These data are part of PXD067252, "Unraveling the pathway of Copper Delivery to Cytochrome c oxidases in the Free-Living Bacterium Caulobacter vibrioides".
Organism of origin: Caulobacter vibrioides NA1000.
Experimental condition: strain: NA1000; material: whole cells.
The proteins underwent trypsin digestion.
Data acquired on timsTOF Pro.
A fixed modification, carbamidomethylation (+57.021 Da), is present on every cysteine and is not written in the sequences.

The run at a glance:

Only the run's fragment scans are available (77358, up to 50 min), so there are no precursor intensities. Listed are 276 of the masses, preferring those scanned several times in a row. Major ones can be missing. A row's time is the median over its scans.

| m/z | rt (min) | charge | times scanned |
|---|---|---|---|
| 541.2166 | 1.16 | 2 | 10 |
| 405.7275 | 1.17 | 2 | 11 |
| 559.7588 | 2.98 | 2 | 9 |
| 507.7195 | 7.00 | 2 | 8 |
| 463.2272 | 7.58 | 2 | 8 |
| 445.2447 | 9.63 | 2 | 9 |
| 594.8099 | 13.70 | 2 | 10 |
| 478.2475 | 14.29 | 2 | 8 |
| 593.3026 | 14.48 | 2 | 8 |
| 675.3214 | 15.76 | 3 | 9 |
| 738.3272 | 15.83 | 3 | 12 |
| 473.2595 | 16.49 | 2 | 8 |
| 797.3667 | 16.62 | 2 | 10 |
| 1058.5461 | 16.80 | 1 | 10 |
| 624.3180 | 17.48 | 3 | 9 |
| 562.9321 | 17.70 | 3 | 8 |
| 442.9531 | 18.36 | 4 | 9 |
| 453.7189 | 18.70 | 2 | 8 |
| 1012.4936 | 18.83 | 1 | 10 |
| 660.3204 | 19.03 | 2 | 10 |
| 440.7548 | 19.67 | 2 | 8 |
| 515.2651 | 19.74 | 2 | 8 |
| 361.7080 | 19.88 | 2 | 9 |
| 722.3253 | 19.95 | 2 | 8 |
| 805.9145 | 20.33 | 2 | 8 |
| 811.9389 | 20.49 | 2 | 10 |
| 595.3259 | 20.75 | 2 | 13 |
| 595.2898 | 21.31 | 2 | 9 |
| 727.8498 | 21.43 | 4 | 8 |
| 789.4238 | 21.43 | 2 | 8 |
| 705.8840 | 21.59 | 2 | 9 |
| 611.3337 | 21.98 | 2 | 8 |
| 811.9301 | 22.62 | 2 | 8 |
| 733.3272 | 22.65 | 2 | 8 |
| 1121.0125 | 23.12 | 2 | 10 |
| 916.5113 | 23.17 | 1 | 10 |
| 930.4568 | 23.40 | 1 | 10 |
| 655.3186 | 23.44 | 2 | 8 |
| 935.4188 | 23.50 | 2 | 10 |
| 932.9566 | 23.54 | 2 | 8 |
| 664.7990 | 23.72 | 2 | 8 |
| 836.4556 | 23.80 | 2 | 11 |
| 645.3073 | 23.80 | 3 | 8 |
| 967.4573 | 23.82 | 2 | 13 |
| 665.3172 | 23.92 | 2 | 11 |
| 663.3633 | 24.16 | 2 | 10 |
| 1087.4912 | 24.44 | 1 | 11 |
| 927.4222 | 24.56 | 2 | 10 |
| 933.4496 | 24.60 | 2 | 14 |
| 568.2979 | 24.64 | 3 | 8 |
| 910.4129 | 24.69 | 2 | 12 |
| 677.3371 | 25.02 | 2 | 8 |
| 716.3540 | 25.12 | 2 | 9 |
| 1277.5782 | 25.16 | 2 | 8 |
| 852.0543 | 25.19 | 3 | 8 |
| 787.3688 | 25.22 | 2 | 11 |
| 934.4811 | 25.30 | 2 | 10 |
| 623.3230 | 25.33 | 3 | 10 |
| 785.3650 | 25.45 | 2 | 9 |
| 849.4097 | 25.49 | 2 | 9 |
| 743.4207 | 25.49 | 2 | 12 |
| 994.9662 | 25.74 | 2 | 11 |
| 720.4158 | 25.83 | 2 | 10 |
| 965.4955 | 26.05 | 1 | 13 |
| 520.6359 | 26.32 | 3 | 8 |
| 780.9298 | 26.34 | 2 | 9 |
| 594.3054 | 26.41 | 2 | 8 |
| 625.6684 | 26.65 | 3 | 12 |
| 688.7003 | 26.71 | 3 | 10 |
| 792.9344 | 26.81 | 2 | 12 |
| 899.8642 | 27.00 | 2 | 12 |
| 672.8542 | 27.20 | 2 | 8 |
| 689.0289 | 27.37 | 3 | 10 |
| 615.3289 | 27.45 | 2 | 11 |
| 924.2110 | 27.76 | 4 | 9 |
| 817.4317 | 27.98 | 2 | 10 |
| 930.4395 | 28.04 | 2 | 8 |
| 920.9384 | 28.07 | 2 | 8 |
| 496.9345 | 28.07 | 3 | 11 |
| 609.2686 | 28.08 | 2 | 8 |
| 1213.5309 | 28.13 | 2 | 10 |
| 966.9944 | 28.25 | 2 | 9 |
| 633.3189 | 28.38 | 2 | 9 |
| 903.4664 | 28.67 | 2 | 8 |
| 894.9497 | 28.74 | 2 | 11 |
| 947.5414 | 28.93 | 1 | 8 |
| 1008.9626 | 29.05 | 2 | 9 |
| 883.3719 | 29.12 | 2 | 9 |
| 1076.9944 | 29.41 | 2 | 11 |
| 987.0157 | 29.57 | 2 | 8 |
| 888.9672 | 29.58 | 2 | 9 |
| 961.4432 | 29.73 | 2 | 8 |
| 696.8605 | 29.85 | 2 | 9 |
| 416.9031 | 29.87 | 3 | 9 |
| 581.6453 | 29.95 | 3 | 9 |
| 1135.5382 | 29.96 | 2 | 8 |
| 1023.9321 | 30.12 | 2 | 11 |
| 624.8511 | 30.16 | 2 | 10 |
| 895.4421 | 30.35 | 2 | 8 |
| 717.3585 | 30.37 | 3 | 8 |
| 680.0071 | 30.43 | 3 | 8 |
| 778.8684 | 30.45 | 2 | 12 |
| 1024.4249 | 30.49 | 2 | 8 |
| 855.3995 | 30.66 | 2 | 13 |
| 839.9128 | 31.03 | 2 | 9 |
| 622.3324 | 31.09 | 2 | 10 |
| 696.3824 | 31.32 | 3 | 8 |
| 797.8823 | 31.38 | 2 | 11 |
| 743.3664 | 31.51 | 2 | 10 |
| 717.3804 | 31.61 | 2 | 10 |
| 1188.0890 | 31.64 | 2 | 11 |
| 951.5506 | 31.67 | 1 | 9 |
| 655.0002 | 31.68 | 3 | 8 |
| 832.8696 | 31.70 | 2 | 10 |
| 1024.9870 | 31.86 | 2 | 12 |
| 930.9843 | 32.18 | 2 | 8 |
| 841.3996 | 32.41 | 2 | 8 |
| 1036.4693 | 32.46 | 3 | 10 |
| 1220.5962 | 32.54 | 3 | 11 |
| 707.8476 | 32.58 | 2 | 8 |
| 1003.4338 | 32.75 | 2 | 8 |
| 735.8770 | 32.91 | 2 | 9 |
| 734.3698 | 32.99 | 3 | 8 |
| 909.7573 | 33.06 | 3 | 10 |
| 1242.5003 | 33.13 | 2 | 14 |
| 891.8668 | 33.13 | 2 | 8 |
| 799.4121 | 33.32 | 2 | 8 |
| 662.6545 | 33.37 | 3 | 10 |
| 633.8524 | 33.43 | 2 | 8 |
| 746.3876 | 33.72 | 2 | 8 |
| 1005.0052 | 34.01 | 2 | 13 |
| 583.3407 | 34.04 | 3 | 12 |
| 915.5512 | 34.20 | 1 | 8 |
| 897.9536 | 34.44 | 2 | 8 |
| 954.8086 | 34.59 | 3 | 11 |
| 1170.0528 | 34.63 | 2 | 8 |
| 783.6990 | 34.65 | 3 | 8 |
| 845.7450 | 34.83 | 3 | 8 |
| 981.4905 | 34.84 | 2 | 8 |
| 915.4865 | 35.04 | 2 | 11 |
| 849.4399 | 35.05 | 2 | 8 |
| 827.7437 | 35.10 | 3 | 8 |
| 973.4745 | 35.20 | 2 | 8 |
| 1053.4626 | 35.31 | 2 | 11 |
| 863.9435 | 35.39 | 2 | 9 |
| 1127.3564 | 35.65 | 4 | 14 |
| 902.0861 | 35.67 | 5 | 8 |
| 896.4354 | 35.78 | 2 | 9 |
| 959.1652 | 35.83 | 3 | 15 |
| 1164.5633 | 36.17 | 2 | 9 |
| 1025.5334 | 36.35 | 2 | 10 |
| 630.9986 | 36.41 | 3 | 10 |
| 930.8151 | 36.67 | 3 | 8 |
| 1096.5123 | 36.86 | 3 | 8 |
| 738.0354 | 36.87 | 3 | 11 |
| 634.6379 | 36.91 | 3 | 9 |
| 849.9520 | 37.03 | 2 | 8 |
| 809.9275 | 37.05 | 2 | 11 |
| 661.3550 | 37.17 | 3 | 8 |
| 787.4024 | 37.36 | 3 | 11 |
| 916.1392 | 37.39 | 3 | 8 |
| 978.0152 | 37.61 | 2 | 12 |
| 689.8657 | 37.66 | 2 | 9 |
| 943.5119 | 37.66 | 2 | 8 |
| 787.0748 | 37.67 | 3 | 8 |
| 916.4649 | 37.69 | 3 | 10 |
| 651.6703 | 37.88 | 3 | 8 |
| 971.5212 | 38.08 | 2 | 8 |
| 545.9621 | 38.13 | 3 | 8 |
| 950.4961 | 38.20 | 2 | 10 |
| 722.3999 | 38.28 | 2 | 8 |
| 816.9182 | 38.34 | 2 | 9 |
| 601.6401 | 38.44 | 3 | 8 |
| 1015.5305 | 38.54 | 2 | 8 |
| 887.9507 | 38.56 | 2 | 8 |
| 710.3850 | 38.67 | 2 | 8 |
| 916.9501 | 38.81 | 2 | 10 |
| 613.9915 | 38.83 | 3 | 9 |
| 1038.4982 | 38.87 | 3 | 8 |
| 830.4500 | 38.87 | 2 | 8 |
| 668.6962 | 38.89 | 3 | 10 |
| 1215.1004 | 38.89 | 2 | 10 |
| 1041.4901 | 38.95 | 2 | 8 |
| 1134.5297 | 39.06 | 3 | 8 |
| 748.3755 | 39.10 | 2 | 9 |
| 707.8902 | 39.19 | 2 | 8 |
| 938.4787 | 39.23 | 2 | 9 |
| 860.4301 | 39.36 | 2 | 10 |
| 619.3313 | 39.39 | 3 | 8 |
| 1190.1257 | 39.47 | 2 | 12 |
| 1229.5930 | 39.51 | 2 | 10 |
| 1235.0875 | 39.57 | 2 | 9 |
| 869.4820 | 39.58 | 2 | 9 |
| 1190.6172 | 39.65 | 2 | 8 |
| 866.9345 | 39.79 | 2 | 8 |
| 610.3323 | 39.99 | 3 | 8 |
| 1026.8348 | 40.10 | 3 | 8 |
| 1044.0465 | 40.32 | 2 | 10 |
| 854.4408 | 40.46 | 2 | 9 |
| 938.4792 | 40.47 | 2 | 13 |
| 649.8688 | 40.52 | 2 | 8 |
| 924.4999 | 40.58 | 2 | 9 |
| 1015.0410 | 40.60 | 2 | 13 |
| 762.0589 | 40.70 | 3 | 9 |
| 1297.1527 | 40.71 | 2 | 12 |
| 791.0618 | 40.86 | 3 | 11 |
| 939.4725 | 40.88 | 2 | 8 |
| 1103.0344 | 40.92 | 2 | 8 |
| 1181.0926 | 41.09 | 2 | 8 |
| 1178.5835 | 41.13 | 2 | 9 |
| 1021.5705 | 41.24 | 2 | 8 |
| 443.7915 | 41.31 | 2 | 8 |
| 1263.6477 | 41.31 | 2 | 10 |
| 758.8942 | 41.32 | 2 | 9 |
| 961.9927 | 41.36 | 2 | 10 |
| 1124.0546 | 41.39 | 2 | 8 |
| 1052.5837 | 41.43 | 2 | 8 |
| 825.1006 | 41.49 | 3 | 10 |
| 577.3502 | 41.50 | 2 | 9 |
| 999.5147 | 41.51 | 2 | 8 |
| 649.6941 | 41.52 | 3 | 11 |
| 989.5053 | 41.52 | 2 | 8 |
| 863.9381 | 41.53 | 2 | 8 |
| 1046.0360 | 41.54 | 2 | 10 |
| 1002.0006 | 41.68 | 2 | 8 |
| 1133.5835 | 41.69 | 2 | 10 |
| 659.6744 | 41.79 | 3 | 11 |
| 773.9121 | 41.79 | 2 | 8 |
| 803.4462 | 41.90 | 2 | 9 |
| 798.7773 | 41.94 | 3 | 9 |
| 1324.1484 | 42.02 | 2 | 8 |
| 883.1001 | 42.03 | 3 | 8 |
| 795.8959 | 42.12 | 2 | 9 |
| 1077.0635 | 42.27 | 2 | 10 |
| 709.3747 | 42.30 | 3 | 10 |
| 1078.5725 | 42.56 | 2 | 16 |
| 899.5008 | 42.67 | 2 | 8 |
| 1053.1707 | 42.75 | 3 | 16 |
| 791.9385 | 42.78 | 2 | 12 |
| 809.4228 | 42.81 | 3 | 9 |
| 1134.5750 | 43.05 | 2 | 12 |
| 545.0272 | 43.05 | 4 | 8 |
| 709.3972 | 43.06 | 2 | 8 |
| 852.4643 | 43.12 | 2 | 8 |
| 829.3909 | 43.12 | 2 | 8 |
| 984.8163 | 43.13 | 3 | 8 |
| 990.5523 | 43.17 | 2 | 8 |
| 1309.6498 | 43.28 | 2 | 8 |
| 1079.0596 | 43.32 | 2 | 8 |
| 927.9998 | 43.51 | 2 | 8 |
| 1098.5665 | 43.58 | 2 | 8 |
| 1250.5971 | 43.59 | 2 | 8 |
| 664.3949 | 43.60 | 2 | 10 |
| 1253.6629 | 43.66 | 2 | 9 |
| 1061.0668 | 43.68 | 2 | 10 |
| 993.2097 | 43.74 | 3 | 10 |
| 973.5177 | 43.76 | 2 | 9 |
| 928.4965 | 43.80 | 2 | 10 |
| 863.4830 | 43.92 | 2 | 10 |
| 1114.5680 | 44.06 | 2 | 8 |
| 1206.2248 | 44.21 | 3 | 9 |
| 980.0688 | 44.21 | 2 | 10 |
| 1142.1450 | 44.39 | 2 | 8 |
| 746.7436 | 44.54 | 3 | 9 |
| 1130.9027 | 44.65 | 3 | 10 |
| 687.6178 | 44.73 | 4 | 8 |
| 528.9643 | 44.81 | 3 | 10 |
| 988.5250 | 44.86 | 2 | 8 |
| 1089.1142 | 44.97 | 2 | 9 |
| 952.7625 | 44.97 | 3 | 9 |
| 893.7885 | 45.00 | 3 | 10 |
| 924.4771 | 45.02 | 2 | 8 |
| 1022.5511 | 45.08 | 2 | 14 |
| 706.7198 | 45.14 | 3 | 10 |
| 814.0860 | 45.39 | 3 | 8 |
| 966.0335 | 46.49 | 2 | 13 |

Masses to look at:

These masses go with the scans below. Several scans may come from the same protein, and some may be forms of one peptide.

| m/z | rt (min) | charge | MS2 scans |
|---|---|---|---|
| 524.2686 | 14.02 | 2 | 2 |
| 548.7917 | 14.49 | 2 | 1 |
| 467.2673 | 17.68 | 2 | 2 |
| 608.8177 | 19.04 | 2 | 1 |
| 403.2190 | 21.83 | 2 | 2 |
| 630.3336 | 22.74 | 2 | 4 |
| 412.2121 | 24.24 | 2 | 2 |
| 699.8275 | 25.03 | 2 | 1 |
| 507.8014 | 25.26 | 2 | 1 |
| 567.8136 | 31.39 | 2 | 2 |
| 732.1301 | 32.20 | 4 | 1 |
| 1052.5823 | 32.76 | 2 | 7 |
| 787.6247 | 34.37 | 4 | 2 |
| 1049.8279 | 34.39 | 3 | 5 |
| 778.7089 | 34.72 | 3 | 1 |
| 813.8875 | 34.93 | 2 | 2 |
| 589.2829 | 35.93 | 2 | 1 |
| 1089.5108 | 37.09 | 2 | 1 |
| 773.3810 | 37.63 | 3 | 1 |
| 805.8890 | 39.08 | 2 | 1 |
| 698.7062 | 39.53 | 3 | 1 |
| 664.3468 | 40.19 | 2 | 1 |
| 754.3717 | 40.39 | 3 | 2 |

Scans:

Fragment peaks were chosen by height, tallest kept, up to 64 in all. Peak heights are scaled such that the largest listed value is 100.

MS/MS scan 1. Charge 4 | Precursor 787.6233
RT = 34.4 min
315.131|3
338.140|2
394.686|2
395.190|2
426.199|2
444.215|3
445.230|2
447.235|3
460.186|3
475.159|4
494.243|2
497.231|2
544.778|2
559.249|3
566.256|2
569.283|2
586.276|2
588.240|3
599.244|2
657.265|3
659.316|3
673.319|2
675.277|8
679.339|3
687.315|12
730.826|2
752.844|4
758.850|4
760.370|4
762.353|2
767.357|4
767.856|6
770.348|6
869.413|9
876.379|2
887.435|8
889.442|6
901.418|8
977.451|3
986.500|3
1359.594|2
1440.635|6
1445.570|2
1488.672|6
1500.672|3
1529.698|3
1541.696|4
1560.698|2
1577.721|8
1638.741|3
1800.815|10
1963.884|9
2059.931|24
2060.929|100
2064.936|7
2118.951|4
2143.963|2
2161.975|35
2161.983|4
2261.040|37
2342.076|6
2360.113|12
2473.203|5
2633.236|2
Candidate peptides:
* TVGADACLVVTPYYNRPSQEGMYQHYK (90%)
Protein: 4-hydroxy-tetrahydrodipicolinate synthase (dapA, Q9A900)
Labelled peaks: 2060.929 is y16 | 2261.040 is y18 | 2161.975 is y17 | 2360.113 is y19 | 1800.815 is y14 | 1963.884 is y15 | 887.435 is b9 | 675.277 is b7 | 770.348 is b8-H2O | 2473.203 is y20 | 444.215 is b5 | 986.500 is b10 | 657.265 is b7-H2O | 460.186 is int. DACL | 315.131 is int. QEG | 447.235 is y3 | 2633.236 is y21 | 497.231 is b6-H2O | 2143.963 is y17-H2O | 762.353 is y12 2+ | 426.199 is b5-H2O

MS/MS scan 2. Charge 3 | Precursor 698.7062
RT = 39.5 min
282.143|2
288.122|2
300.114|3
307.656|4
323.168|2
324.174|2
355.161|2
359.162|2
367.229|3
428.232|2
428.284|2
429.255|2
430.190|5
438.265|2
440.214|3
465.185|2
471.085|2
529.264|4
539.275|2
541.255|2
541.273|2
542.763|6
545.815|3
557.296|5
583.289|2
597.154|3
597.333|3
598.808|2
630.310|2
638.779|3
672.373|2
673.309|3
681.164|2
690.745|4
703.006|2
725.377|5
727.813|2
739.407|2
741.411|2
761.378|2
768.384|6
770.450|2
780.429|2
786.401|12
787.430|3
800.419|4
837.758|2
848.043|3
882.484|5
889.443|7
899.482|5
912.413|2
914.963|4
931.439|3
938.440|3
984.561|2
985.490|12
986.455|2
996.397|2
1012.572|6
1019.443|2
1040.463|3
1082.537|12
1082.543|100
Candidate peptides:
* GVLSAEAASILPPGAQQPTMR (90%)
Protein: Type I protein secretion ATP-binding protein RsaD (rsaD, A0A0H3C5F7)
Labelled peaks: 1082.543 is y10 | 985.490 is y9 | 786.401 is b9 | 768.384 is b9-H2O | 1012.572 is b11 | 557.296 is b6 | 899.482 is b10 | 725.377 is y14-NH3 2+ | 307.656 is y5-H2O 2+ | 288.122 is int. SAE

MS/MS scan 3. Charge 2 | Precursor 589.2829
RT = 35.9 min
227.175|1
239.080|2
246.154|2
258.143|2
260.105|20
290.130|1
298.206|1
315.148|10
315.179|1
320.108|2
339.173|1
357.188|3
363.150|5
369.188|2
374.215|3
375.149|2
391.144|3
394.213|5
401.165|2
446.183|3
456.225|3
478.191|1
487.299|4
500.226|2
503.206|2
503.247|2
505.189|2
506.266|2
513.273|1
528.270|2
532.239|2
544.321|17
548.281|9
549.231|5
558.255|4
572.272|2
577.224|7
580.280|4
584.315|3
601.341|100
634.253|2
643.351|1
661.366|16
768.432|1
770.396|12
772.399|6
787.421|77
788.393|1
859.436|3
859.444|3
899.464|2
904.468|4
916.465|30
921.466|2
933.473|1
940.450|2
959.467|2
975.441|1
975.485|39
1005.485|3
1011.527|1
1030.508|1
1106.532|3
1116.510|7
Candidate peptides:
* AMGMWGGLQAR (99%)
Protein: Type I protein secretion ATP-binding protein RsaD (rsaD, A0A0H3C5F7)
Labelled peaks: 601.341 is y6 | 787.421 is y7 | 975.485 is y9 | 260.105 is b3 | 544.321 is y5 | 770.396 is y7-NH3 | 577.224 is b5 | 549.231 is a5 | 363.150 is a4 | 394.213 is y7 2+ | 487.299 is y4 | 580.280 is parent-H2O 2+ | 374.215 is y3 | 391.144 is b4 | 357.188 is y3-NH3 | 584.315 is y6-NH3 | 1106.532 is y10 | 375.149 is int. GMW | 246.154 is y2 | 320.108 is int. MGM | 634.253 is b6

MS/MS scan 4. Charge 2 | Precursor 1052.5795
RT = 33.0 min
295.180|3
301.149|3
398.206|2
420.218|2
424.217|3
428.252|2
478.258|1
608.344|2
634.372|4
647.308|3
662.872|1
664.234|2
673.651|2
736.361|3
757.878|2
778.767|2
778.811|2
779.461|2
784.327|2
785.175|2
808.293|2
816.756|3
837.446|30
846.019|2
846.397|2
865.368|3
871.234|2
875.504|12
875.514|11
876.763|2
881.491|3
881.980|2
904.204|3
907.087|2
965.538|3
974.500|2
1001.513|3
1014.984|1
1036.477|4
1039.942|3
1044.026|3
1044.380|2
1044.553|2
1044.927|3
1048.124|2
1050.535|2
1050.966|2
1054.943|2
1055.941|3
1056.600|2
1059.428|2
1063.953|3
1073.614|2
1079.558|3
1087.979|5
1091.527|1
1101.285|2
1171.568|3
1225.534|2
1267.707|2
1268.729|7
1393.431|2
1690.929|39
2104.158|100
Candidate peptides:
* LTGAAPPQTPPPTPPPAPLQR (90%)
Protein: Type I protein secretion ATP-binding protein RsaD (rsaD, A0A0H3C5F7)
Labelled peaks: 2104.158 is parent | 1690.929 is y16 | 837.446 is b9 | 875.514 is y8 | 634.372 is y12 2+ | 301.149 is int. TGAA | 424.217 is int. PPQT | 881.491 is y17 2+ | 608.344 is b7 | 1267.707 is y12 | 1056.600 is y10-NH3 | 1073.614 is y10

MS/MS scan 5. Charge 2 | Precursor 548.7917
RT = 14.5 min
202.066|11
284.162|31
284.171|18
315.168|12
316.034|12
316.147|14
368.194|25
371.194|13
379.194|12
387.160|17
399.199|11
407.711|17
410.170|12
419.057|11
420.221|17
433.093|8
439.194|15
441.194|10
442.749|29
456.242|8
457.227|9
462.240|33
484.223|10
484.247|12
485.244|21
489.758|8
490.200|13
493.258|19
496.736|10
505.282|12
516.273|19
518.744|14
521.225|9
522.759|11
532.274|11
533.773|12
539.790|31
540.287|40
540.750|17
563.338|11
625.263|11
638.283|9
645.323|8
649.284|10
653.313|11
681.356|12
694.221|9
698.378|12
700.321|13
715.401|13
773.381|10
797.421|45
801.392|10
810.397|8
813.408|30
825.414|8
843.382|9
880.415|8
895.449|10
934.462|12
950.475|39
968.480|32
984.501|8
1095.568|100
Candidate peptides:
* LADLREDHK (90%)
Protein: Conserved coiled-coil domain protein (CCNA_03397, A0A0H3CBH5)
Labelled peaks: 797.421 is y6 | 540.287 is parent-NH3 2+ | 950.475 is b8 | 539.790 is parent-H2O 2+ | 813.408 is b7 | 284.171 is y2 | 681.356 is b6-NH3 | 698.378 is b6 | 399.199 is y3

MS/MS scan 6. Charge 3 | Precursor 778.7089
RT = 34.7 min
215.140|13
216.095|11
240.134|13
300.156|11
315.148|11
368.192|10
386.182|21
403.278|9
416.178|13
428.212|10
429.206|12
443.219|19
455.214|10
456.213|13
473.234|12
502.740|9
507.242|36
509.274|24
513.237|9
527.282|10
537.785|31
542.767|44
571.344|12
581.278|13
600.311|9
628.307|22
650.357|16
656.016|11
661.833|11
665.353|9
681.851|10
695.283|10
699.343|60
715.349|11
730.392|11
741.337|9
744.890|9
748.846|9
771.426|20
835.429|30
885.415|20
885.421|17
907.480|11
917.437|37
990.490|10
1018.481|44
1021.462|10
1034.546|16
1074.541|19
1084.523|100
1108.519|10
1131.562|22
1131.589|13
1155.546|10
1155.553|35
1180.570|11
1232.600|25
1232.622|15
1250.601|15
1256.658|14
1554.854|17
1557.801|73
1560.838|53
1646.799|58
Candidate peptides:
* RDEQVAWQAAASDAGGAVM[Oxidation]SGIK (90%)
Protein: Type I protein secretion ATP-binding protein RsaD (rsaD, A0A0H3C5F7)
Labelled peaks: 1084.523 is b9 | 699.343 is b6 | 542.767 is b9 2+ | 507.242 is b8 2+ | 1155.553 is b10 | 835.429 is y9 | 1232.600 is y14-H2O | 628.307 is b5 | 386.182 is int. AWQ | 443.219 is b7 2+ | 885.421 is b7 | 650.357 is y6 | 1250.601 is y14 | 581.278 is y13-H2O 2+ | 428.212 is int. EQVA | 1108.519 is y12 | 502.740 is y11-NH3 2+ | 600.311 is a5 | 741.337 is b14-H2O 2+

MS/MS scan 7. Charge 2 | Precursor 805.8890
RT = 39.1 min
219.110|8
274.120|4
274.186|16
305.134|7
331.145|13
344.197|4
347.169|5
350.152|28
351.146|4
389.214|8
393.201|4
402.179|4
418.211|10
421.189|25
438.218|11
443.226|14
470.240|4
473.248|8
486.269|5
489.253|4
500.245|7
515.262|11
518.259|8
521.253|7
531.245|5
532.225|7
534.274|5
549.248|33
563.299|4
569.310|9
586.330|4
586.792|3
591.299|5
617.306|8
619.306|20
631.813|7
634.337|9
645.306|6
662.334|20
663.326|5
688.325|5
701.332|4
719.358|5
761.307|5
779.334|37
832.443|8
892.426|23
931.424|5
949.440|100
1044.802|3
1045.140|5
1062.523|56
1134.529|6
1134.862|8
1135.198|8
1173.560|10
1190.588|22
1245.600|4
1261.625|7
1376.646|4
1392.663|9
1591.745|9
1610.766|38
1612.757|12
Candidate peptides:
* FAMAQLGLCTEDVR (99%)
Protein: 4-hydroxy-tetrahydrodipicolinate synthase (dapA, Q9A900)
Labelled peaks: 949.440 is y8 | 1062.523 is y9 | 1610.766 is parent | 779.334 is y6 | 549.248 is b5 | 350.152 is b3 | 421.189 is b4 | 892.426 is y7 | 1190.588 is y10 | 619.306 is y5 | 662.334 is b6 | 274.186 is y2 | 331.145 is int. MAQ | 1173.560 is y10-NH3 | 1392.663 is y12 | 634.337 is a6 | 518.259 is y4 | 389.214 is y3 | 219.110 is b2 | 832.443 is b8 | 532.225 is b5-NH3 | 500.245 is y4-H2O | 521.253 is a5 | 1261.625 is y11 | 645.306 is b6-NH3 | 931.424 is y8-H2O | 688.325 is y12-NH3 2+ | 531.245 is b5-H2O | 719.358 is b7 | 701.332 is b7-H2O | 274.120 is int. LC | 402.179 is int. AMAQ | 586.792 is y10-H2O 2+

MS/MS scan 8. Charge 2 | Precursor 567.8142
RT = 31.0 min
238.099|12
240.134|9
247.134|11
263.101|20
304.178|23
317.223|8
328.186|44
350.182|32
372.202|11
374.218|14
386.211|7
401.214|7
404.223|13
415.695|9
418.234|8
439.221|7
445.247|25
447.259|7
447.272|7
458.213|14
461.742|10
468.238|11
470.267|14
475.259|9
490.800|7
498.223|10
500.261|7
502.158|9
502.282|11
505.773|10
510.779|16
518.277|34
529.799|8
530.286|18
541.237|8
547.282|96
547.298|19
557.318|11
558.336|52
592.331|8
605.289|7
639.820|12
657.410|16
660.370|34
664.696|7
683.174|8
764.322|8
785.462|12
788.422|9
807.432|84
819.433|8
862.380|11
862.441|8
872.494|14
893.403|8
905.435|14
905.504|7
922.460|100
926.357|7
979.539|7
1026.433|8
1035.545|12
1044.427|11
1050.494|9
Candidate peptides:
* VLDFIEKDR (99%)
Protein: 3-methylmercaptopropionyl-CoA ligase (CCNA_01017, A0A0H3C6Y6)
Labelled peaks: 922.460 is y7 | 547.282 is y4 | 807.432 is y6 | 328.186 is b3 | 518.277 is y8 2+ | 660.370 is y5 | 263.101 is int. DF | 905.435 is y7-NH3 | 404.223 is y6 2+ | 1035.545 is y8 | 461.742 is y7 2+ | 475.259 is b4 | 418.234 is y3 | 401.214 is y3-NH3 | 447.259 is a4

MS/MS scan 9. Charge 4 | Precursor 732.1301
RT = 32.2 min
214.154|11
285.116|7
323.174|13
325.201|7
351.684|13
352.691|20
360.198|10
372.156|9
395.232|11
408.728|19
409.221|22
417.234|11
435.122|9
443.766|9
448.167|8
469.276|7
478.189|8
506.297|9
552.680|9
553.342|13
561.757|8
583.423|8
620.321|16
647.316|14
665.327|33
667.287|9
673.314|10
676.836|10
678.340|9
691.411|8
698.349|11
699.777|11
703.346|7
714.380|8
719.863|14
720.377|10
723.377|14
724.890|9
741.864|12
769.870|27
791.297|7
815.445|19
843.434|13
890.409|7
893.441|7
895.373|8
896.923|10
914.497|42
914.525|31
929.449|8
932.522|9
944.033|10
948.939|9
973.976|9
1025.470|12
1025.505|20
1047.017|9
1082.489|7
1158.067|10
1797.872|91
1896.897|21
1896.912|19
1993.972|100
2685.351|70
Candidate peptides:
* QIAGGVHGLVPVGTTGETSTLSHEEHRR (90%)
Protein: 4-hydroxy-tetrahydrodipicolinate synthase (dapA, Q9A900)
Labelled peaks: 1993.972 is y18 | 665.327 is y18 3+ | 914.525 is b10-H2O | 769.870 is y13 2+ | 409.221 is b5-H2O | 1896.912 is y17 | 815.445 is b9-H2O | 351.684 is b8-H2O 2+ | 323.174 is b7-H2O 2+ | 698.349 is y19 3+ | 214.154 is a2 | 417.234 is b9 2+ | 720.377 is b8 | 676.836 is y11 2+ | 932.522 is b10 | 1047.017 is y19 2+ | 714.380 is b16-NH3 2+ | 703.346 is b8-NH3

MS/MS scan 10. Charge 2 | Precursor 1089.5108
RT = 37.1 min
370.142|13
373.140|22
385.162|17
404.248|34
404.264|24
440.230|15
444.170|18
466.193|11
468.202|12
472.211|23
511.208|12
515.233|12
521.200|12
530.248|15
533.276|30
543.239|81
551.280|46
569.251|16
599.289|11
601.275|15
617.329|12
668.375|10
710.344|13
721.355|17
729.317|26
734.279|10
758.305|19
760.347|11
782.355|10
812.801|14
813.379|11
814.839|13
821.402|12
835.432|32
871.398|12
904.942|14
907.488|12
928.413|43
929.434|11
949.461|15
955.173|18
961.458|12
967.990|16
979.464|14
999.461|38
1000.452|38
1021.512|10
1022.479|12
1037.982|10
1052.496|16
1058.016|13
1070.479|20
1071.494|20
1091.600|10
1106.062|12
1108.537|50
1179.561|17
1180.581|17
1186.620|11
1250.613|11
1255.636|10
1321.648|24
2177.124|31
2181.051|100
Relative to scan 6, the neutral mass is about 156.10 Da lighter. Recurring here: that scan's y9, y12 and y14. Moved by the same mass: that scan's b5 to 472.211 (b4 here), b6 to 543.239 (b5 here), b7 to 729.317 (b6 here), b9 to 928.413 (b8 here), b10 to 999.461 (b9 here).
Candidate peptides:
* DEQVAWQAAASDAGGAVM[Oxidation]SGIK (99%)
Protein: Type I protein secretion ATP-binding protein RsaD (rsaD, A0A0H3C5F7)
Labelled peaks: 543.239 is b5 | 1108.537 is y12 | 551.280 is y5 | 928.413 is b8 | 999.461 is b9 | 404.248 is y4 | 835.432 is y9 | 533.276 is y5-H2O | 729.317 is b6 | 1321.648 is y15 | 472.211 is b4 | 373.140 is b3 | 1070.479 is b10 | 1179.561 is y13 | 1052.496 is b10-H2O | 1250.613 is y14 | 1021.512 is y11

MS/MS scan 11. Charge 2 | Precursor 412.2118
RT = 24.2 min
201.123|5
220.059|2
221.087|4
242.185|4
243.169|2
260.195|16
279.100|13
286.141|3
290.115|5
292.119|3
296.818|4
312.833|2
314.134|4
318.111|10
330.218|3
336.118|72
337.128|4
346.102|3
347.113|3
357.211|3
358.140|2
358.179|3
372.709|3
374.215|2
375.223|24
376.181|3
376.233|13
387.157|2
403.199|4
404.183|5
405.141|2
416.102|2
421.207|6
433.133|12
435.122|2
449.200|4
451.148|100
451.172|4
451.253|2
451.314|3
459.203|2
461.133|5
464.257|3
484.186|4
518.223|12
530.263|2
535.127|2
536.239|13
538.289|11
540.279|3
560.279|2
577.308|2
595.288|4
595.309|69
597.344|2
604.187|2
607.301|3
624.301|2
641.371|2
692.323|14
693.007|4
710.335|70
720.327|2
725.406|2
Candidate peptides:
* LDGYDIK (50%)
* LDGYDLK (50%)
Mass alone cannot separate the I and L versions.
Protein: Type I protein secretion ATP-binding protein RsaD (rsaD, A0A0H3C5F7)
Labelled peaks (best match): 451.148 is int. DGYD | 336.118 is int. DGY | 710.335 is y6 | 595.309 is y5 | 375.223 is y3 | 260.195 is y2 | 692.323 is y6-H2O | 538.289 is y4 | 421.207 is a4 | 201.123 is a2 | 242.185 is y2-H2O | 449.200 is b4 | 286.141 is b3 | 357.211 is y3-H2O | 577.308 is y5-H2O | 243.169 is y2-NH3

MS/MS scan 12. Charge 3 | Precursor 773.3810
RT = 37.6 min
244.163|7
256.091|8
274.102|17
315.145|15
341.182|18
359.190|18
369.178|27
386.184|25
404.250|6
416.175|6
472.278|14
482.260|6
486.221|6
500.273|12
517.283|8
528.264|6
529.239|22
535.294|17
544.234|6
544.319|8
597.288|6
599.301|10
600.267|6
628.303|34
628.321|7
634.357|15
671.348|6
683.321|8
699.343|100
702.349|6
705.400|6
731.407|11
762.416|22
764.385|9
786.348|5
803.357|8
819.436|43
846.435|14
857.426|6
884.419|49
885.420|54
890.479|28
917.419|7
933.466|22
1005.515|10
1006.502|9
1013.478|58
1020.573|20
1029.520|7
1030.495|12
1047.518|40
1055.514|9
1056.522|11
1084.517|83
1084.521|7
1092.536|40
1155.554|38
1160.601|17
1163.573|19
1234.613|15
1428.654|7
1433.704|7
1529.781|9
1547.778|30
Compared with scan 6, the neutral mass is about 15.98 Da lighter. Shared peaks include that scan's b5, b6, b7, b9 and b10. Moved by the same mass: scan 6's y9 to 819.436, y12 to 1092.536, y14 to 1234.613.
Candidate peptides:
* RDEQVAWQAAASDAGGAVMSGIK (99%)
Protein: Type I protein secretion ATP-binding protein RsaD (rsaD, A0A0H3C5F7)
Labelled peaks: 699.343 is b6 | 1084.517 is b9 | 1013.478 is b8 | 885.420 is b7 | 819.436 is y9 | 1092.536 is y12 | 1155.554 is b10 | 628.303 is b5 | 890.479 is y10 | 386.184 is int. AWQ | 762.416 is y8 | 529.239 is b4 | 1163.573 is y13 | 535.294 is y5 | 634.357 is y6 | 1234.613 is y14 | 315.145 is int. WQ | 1056.522 is a9 | 1005.515 is y11 | 517.283 is y5-H2O | 1428.654 is b13 | 1433.704 is y16 | 671.348 is a6 | 705.400 is y7 | 857.426 is a7 | 404.250 is y4
Apparently also in the isolation window: EGSLINSDTLCIPK, 2+, precursor 773.89. Ions: 274.102 is b3 | 500.273 is b5 | 731.407 is y6 | 846.435 is y7 | 917.419 is b9 | 933.466 is y8 | 1047.518 is y9 | 1160.601 is y10

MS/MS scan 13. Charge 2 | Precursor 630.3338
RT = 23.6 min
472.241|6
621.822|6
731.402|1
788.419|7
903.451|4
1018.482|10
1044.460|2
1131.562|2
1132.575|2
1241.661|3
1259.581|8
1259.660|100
Candidate peptides:
* KLDDGGGSELIR (90%)
Protein: Regulatory protein VirG (CCNA_01240, A0A0H3C6V8)
Labelled peaks: 1259.660 is parent | 1018.482 is y10 | 788.419 is y8 | 621.822 is parent-NH3 2+ | 472.241 is b4 | 903.451 is y9 | 1131.562 is y11 | 731.402 is y7

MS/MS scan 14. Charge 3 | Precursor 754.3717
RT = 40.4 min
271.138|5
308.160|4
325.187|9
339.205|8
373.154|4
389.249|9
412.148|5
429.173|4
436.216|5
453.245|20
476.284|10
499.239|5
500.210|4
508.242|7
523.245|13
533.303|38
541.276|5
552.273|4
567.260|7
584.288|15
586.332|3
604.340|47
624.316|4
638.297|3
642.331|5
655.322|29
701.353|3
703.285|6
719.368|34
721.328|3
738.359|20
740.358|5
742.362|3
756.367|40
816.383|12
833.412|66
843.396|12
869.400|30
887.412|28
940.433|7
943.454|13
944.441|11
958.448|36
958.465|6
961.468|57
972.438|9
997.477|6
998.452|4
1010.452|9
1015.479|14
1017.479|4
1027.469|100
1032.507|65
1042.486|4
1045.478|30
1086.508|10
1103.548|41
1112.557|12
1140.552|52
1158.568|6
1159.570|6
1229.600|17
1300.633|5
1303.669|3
Candidate peptides:
* NPIQMATMASIAAQNDAGSTLR (99%)
Protein: Type I protein secretion ATP-binding protein RsaD (rsaD, A0A0H3C5F7)
Labelled peaks: 1027.469 is b10-H2O | 833.412 is y8 | 1032.507 is y10 | 961.468 is y9 | 1140.552 is b11-H2O | 604.340 is y6 | 1103.548 is y11 | 756.367 is b7 | 533.303 is y5 | 958.448 is b9 | 719.368 is y7 | 1045.478 is b10 | 869.400 is b8-H2O | 655.322 is b6 | 887.412 is b8 | 453.245 is b4 | 738.359 is b7-H2O | 1229.600 is b12 | 584.288 is b5 | 1015.479 is y10-NH3 | 943.454 is y9-H2O | 816.383 is y8-NH3 | 944.441 is y9-NH3 | 476.284 is y4 | 1086.508 is y11-NH3 | 389.249 is y3 | 325.187 is b3 | 339.205 is int. PIQ | 940.433 is b9-H2O | 508.242 is y10-NH3 2+ | 567.260 is b5-NH3 | 1159.570 is b11 isotope | 1158.568 is b11 | 541.276 is int. PIQMA | 436.216 is b4-NH3 | 1300.633 is b13 | 271.138 is int. AAQ | 642.331 is int. PIQMAT | 552.273 is y11 2+ | 429.173 is int. AQND | 1017.479 is a10 | 308.160 is b3-NH3 | 586.332 is y6-H2O | 1303.669 is y13 | 701.353 is y7-H2O | 638.297 is b6-NH3

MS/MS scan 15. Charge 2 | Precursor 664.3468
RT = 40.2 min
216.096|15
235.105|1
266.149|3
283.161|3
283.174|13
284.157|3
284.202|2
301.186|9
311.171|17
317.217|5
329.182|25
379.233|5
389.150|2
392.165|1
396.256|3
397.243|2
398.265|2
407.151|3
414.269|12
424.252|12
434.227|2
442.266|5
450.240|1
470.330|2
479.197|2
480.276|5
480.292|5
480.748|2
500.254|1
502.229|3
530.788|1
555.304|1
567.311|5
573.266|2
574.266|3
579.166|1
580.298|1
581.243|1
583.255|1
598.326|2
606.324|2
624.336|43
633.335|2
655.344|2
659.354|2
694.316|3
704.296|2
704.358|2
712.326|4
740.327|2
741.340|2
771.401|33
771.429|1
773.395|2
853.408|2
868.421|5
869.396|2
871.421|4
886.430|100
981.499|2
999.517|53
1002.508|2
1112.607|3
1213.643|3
Candidate peptides: unassigned
Several fragments fit a peptide of similar m/z: GGTLLNFGSYGLK, 2+, precursor 663.86. Ions: 216.096 is b3 | 317.217 is y3 | 329.182 is b4 | 442.266 is b5 | 567.311 is y5 | 624.336 is y6 | 771.401 is y7

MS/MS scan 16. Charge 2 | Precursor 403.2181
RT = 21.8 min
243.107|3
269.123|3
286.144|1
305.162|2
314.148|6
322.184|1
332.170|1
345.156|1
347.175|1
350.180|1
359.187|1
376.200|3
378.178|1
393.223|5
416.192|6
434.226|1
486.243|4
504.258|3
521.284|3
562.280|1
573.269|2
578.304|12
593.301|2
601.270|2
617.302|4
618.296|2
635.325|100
Candidate peptides:
* GIGGQAFR (99%)
Protein: Type I protein secretion ATP-binding protein RsaD (rsaD, A0A0H3C5F7)
Labelled peaks: 635.325 is y6 | 578.304 is y5 | 393.223 is y3 | 504.258 is y4-NH3 | 376.200 is y3-NH3 | 521.284 is y4 | 243.107 is int. GGQ | 618.296 is y6-NH3 | 305.162 is y2-NH3 | 322.184 is y2

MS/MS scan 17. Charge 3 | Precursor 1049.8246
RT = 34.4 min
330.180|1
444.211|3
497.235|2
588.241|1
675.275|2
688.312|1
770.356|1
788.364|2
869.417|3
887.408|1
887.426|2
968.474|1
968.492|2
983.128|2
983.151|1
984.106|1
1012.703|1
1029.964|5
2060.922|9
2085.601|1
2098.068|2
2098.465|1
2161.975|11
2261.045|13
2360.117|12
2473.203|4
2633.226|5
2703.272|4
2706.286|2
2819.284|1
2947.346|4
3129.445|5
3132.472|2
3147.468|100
Same neutral mass as scan 1, at another charge and at about the same time. Shared peaks include that scan's b7, b9, y16, y17, y18, y19, y20 and y21.
Candidate peptides:
* TVGADACLVVTPYYNRPSQEGMYQHYK (90%)
Protein: 4-hydroxy-tetrahydrodipicolinate synthase (dapA, Q9A900)
Labelled peaks: 3147.468 is parent | 2261.045 is y18 | 2360.117 is y19 | 2161.975 is y17 | 2060.922 is y16 | 2633.226 is y21 | 2473.203 is y20 | 2947.346 is y25 | 444.211 is b5 | 869.417 is b9-H2O | 675.275 is b7 | 497.235 is b6-H2O | 968.492 is b10-H2O | 887.426 is b9 | 788.364 is b8 | 2819.284 is y23 | 770.356 is b8-H2O

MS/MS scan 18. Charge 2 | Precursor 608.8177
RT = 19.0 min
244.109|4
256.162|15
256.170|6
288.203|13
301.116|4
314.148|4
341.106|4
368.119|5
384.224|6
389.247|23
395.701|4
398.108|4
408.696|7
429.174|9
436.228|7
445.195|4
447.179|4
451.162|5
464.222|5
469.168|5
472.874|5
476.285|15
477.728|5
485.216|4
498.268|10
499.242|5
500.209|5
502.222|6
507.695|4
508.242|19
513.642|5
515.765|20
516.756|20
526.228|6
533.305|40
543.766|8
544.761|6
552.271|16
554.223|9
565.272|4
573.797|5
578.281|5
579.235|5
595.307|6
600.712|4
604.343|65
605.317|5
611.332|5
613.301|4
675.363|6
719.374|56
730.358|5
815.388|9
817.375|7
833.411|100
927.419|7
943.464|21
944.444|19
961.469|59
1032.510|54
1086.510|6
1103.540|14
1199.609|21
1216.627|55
Against scan 14, this peptide measures about 1044.47 Da lighter. Recurring here: that scan's y5, y6, y7, y8, y9, y10, y11 and y11 2+. Moved by the same mass: scan 14's b13 to 256.162 (b3 here).
Candidate peptides:
* IAAQNDAGSTLR (99%)
Protein: Type I protein secretion ATP-binding protein RsaD (rsaD, A0A0H3C5F7)
Labelled peaks: 833.411 is y8 | 604.343 is y6 | 961.469 is y9 | 719.374 is y7 | 1216.627 is parent | 1032.510 is y10 | 533.305 is y5 | 389.247 is y3 | 943.464 is y9-H2O | 516.756 is y10 2+ | 508.242 is y10-NH3 2+ | 944.444 is y9-NH3 | 552.271 is y11 2+ | 476.285 is y4 | 256.162 is b3 | 1103.540 is y11 | 288.203 is y2 | 498.268 is b5 | 815.388 is y8-H2O | 429.174 is int. AQND | 543.766 is y11-NH3 2+ | 408.696 is y8-NH3 2+ | 1086.510 is y11-NH3 | 384.224 is b4 | 301.116 is int. NDA | 314.148 is int. AQN | 613.301 is b6

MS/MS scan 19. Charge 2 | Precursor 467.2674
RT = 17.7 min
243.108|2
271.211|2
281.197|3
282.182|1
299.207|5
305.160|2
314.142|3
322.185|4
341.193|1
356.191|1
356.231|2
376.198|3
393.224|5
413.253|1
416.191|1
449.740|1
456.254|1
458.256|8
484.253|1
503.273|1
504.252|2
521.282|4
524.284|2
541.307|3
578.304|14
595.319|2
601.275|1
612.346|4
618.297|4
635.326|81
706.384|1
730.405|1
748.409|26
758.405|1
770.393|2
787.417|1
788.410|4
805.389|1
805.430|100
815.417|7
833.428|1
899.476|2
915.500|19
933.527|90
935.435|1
Against scan 16, the neutral mass is about 128.10 Da heavier. The peaks in common include that scan's y2, y3, y4, y5 and y6.
Candidate peptides:
* KGIGGQAFR (99%)
Protein: Type I protein secretion ATP-binding protein RsaD (rsaD, A0A0H3C5F7)
Labelled peaks: 805.430 is y8 | 933.527 is parent | 635.326 is y6 | 748.409 is y7 | 578.304 is y5 | 393.224 is y3 | 299.207 is b3 | 322.185 is y2 | 788.410 is y8-NH3 | 612.346 is b7 | 618.297 is y6-NH3 | 521.282 is y4 | 541.307 is b6 | 281.197 is b3-H2O | 376.198 is y3-NH3 | 271.211 is a3 | 305.160 is y2-NH3 | 243.108 is int. GGQ | 504.252 is y4-NH3 | 356.231 is b4 | 595.319 is b7-NH3 | 524.284 is b6-NH3 | 356.191 is int. IGGQ | 503.273 is y4-H2O | 282.182 is b3-NH3 | 413.253 is b5

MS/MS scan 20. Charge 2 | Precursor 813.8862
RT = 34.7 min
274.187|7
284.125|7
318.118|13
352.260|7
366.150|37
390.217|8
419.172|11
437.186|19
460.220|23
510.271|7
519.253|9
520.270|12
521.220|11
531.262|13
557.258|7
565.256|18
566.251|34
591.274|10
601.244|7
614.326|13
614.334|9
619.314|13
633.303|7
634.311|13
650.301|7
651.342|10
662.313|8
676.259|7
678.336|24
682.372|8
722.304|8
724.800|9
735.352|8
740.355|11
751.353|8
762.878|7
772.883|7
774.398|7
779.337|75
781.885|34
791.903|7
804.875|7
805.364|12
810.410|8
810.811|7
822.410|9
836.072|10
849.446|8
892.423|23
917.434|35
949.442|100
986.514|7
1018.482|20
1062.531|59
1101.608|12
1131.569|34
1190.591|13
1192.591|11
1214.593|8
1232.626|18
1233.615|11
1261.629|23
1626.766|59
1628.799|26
Compared with scan 7, the neutral mass is about 15.99 Da heavier. Recurring here: scan 7's y2, y5, y6, y7, y8, y9, y10 and y11. Moved by the same mass: that scan's b3 to 366.150, b4 to 437.186, b6 to 678.336, b7 to 735.352.
Candidate peptides:
* FAM[Oxidation]AQLGLCTEDVR (99%)
Protein: 4-hydroxy-tetrahydrodipicolinate synthase (dapA, Q9A900)
Labelled peaks: 949.442 is y8 | 779.337 is y6 | 1626.766 is parent | 1062.531 is y9 | 366.150 is b3 | 781.885 is parent-CH4SO 2+ | 678.336 is b6 | 1261.629 is y11 | 892.423 is y7 | 437.186 is b4 | 619.314 is y5 | 1190.591 is y10 | 805.364 is parent-NH3 2+ | 419.172 is b4-H2O | 740.355 is y13 2+ | 614.334 is b6-CH4SO | 735.352 is b7 | 804.875 is parent-H2O 2+ | 274.187 is y2

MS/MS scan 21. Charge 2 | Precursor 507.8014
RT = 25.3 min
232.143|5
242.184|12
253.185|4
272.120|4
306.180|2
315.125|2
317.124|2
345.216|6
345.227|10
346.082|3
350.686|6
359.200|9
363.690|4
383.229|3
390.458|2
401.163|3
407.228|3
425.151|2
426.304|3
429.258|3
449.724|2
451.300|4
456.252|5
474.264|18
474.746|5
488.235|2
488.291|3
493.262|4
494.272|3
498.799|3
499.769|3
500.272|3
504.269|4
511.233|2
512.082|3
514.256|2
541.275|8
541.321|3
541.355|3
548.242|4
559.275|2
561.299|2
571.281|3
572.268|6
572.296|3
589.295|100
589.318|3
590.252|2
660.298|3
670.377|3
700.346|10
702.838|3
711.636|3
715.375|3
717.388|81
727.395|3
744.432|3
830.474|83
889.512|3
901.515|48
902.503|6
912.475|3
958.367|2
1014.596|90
Candidate peptides:
* LALKDEIGR (99%)
Protein: Conserved coiled-coil domain protein (CCNA_03397, A0A0H3CBH5)
Labelled peaks: 589.295 is y5 | 1014.596 is parent | 830.474 is y7 | 717.388 is y6 | 901.515 is y8 | 474.264 is y4 | 345.227 is y3 | 359.200 is y6 2+ | 350.686 is y6-NH3 2+ | 572.268 is y5-NH3 | 456.252 is y4-H2O | 232.143 is y2 | 498.799 is parent-H2O 2+ | 383.229 is b7-H2O 2+ | 670.377 is b6 | 426.304 is b4 | 407.228 is y7-NH3 2+ | 571.281 is y5-H2O

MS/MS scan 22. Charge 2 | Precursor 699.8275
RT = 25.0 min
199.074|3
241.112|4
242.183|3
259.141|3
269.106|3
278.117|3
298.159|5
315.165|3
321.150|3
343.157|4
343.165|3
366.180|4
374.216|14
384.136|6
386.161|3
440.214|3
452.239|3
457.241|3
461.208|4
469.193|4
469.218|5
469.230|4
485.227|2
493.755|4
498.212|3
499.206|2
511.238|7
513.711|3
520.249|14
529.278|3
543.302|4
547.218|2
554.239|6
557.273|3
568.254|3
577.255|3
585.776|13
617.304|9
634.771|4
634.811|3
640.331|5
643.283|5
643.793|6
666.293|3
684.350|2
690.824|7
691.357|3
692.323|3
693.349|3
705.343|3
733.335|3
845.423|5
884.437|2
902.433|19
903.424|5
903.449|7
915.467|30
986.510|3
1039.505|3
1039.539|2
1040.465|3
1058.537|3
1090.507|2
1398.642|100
Candidate peptides:
* LDMHGLDQDQAR (99%)
Protein: MuttS related protein (CCNA_03855, A0A0H3CCN6)
Labelled peaks: 1398.642 is parent | 902.433 is y8 | 520.249 is y9 2+ | 374.216 is y3 | 585.776 is y10 2+ | 617.304 is y5 | 690.824 is parent-H2O 2+ | 511.238 is y9-H2O 2+ | 554.239 is b5 | 384.136 is int. DMH | 845.423 is y7 | 643.283 is y11 2+ | 634.771 is y11-NH3 2+ | 577.255 is b10 2+ | 568.254 is b10-H2O 2+ | 1039.505 is y9 | 884.437 is y8-H2O

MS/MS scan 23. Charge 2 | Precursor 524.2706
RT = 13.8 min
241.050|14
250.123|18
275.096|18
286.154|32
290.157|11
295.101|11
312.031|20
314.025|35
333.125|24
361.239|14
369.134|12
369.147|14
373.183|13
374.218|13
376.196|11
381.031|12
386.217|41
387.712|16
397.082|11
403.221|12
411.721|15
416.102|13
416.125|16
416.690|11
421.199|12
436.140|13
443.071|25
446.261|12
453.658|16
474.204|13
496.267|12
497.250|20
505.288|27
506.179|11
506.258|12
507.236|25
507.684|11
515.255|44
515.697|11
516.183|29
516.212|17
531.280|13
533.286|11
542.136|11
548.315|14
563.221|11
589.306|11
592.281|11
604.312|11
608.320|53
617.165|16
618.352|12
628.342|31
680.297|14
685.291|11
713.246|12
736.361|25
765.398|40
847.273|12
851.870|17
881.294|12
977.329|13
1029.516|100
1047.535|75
Candidate peptides:
* GPAGHIEPNR (99%)
Protein: MuttS related protein (CCNA_03855, A0A0H3CCN6)
Labelled peaks: 1047.535 is parent | 515.255 is y4 | 386.217 is y3 | 765.398 is y6 | 628.342 is y5 | 505.288 is a6 | 497.250 is y4-H2O | 411.721 is y7 2+ | 533.286 is b6

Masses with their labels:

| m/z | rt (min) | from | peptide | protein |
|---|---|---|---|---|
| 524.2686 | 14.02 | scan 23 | GPAGHIEPNR | MuttS related protein (A0A0H3CCN6) |
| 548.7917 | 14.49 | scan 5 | LADLREDHK | Conserved coiled-coil domain protein (A0A0H3CBH5) |
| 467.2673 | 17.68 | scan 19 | KGIGGQAFR | rsaD |
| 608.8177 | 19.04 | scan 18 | IAAQNDAGSTLR | rsaD |
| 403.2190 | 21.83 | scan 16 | GIGGQAFR | rsaD |
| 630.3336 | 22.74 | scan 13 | KLDDGGGSELIR | Regulatory protein VirG (A0A0H3C6V8) |
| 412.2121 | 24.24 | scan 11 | LDGYDIK (I or L uncertain) | rsaD |
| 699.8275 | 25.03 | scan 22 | LDMHGLDQDQAR | MuttS related protein (A0A0H3CCN6) |
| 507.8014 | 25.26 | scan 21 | LALKDEIGR | Conserved coiled-coil domain protein (A0A0H3CBH5) |
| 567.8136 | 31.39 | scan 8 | VLDFIEKDR | 3-methylmercaptopropionyl-CoA ligase (A0A0H3C6Y6) |
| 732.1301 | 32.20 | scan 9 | QIAGGVHGLVPVGTTGETSTLSHEEHRR | dapA |
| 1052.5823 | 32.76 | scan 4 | LTGAAPPQTPPPTPPPAPLQR | rsaD |
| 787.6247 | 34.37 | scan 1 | TVGADACLVVTPYYNRPSQEGMYQHYK | dapA |
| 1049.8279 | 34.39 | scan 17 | TVGADACLVVTPYYNRPSQEGMYQHYK | dapA |
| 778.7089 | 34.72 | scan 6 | RDEQVAWQAAASDAGGAVM[Oxidation]SGIK | rsaD |
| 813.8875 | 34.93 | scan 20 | FAM[Oxidation]AQLGLCTEDVR | dapA |
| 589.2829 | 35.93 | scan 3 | AMGMWGGLQAR | rsaD |
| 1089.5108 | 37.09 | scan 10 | DEQVAWQAAASDAGGAVM[Oxidation]SGIK | rsaD |
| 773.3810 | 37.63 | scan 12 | RDEQVAWQAAASDAGGAVMSGIK | rsaD |
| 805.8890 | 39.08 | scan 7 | FAMAQLGLCTEDVR | dapA |
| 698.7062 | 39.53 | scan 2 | GVLSAEAASILPPGAQQPTMR | rsaD |
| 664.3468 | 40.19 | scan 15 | not assigned | - |
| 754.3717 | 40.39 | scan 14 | NPIQMATMASIAAQNDAGSTLR | rsaD |

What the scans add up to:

- Scans 1, 7, 9, 17 and 20: 3 peptides of 4-hydroxy-tetrahydrodipicolinate synthase (dapA, Q9A900). These scans cover residues 34-61, 97-123 and 257-270 of its 294 residues.
- Scans 2, 3, 4, 6, 10, 11, 12, 14, 16, 18 and 19: 10 peptides of Type I protein secretion ATP-binding protein RsaD (rsaD, A0A0H3C5F7). These scans cover residues 112-120, 180-201, 208-218, 223-245, 328-348, 390-396 and 556-576 of its 578 residues.
- Scans 5 and 21: 2 peptides of Conserved coiled-coil domain protein (CCNA_03397, A0A0H3CBH5). These scans cover residues 21-29 and 57-65 of its 76 residues.
- Scans 22 and 23: 2 peptides of MuttS related protein (CCNA_03855, A0A0H3CCN6). These scans cover residues 81-90 and 105-116 of its 189 residues.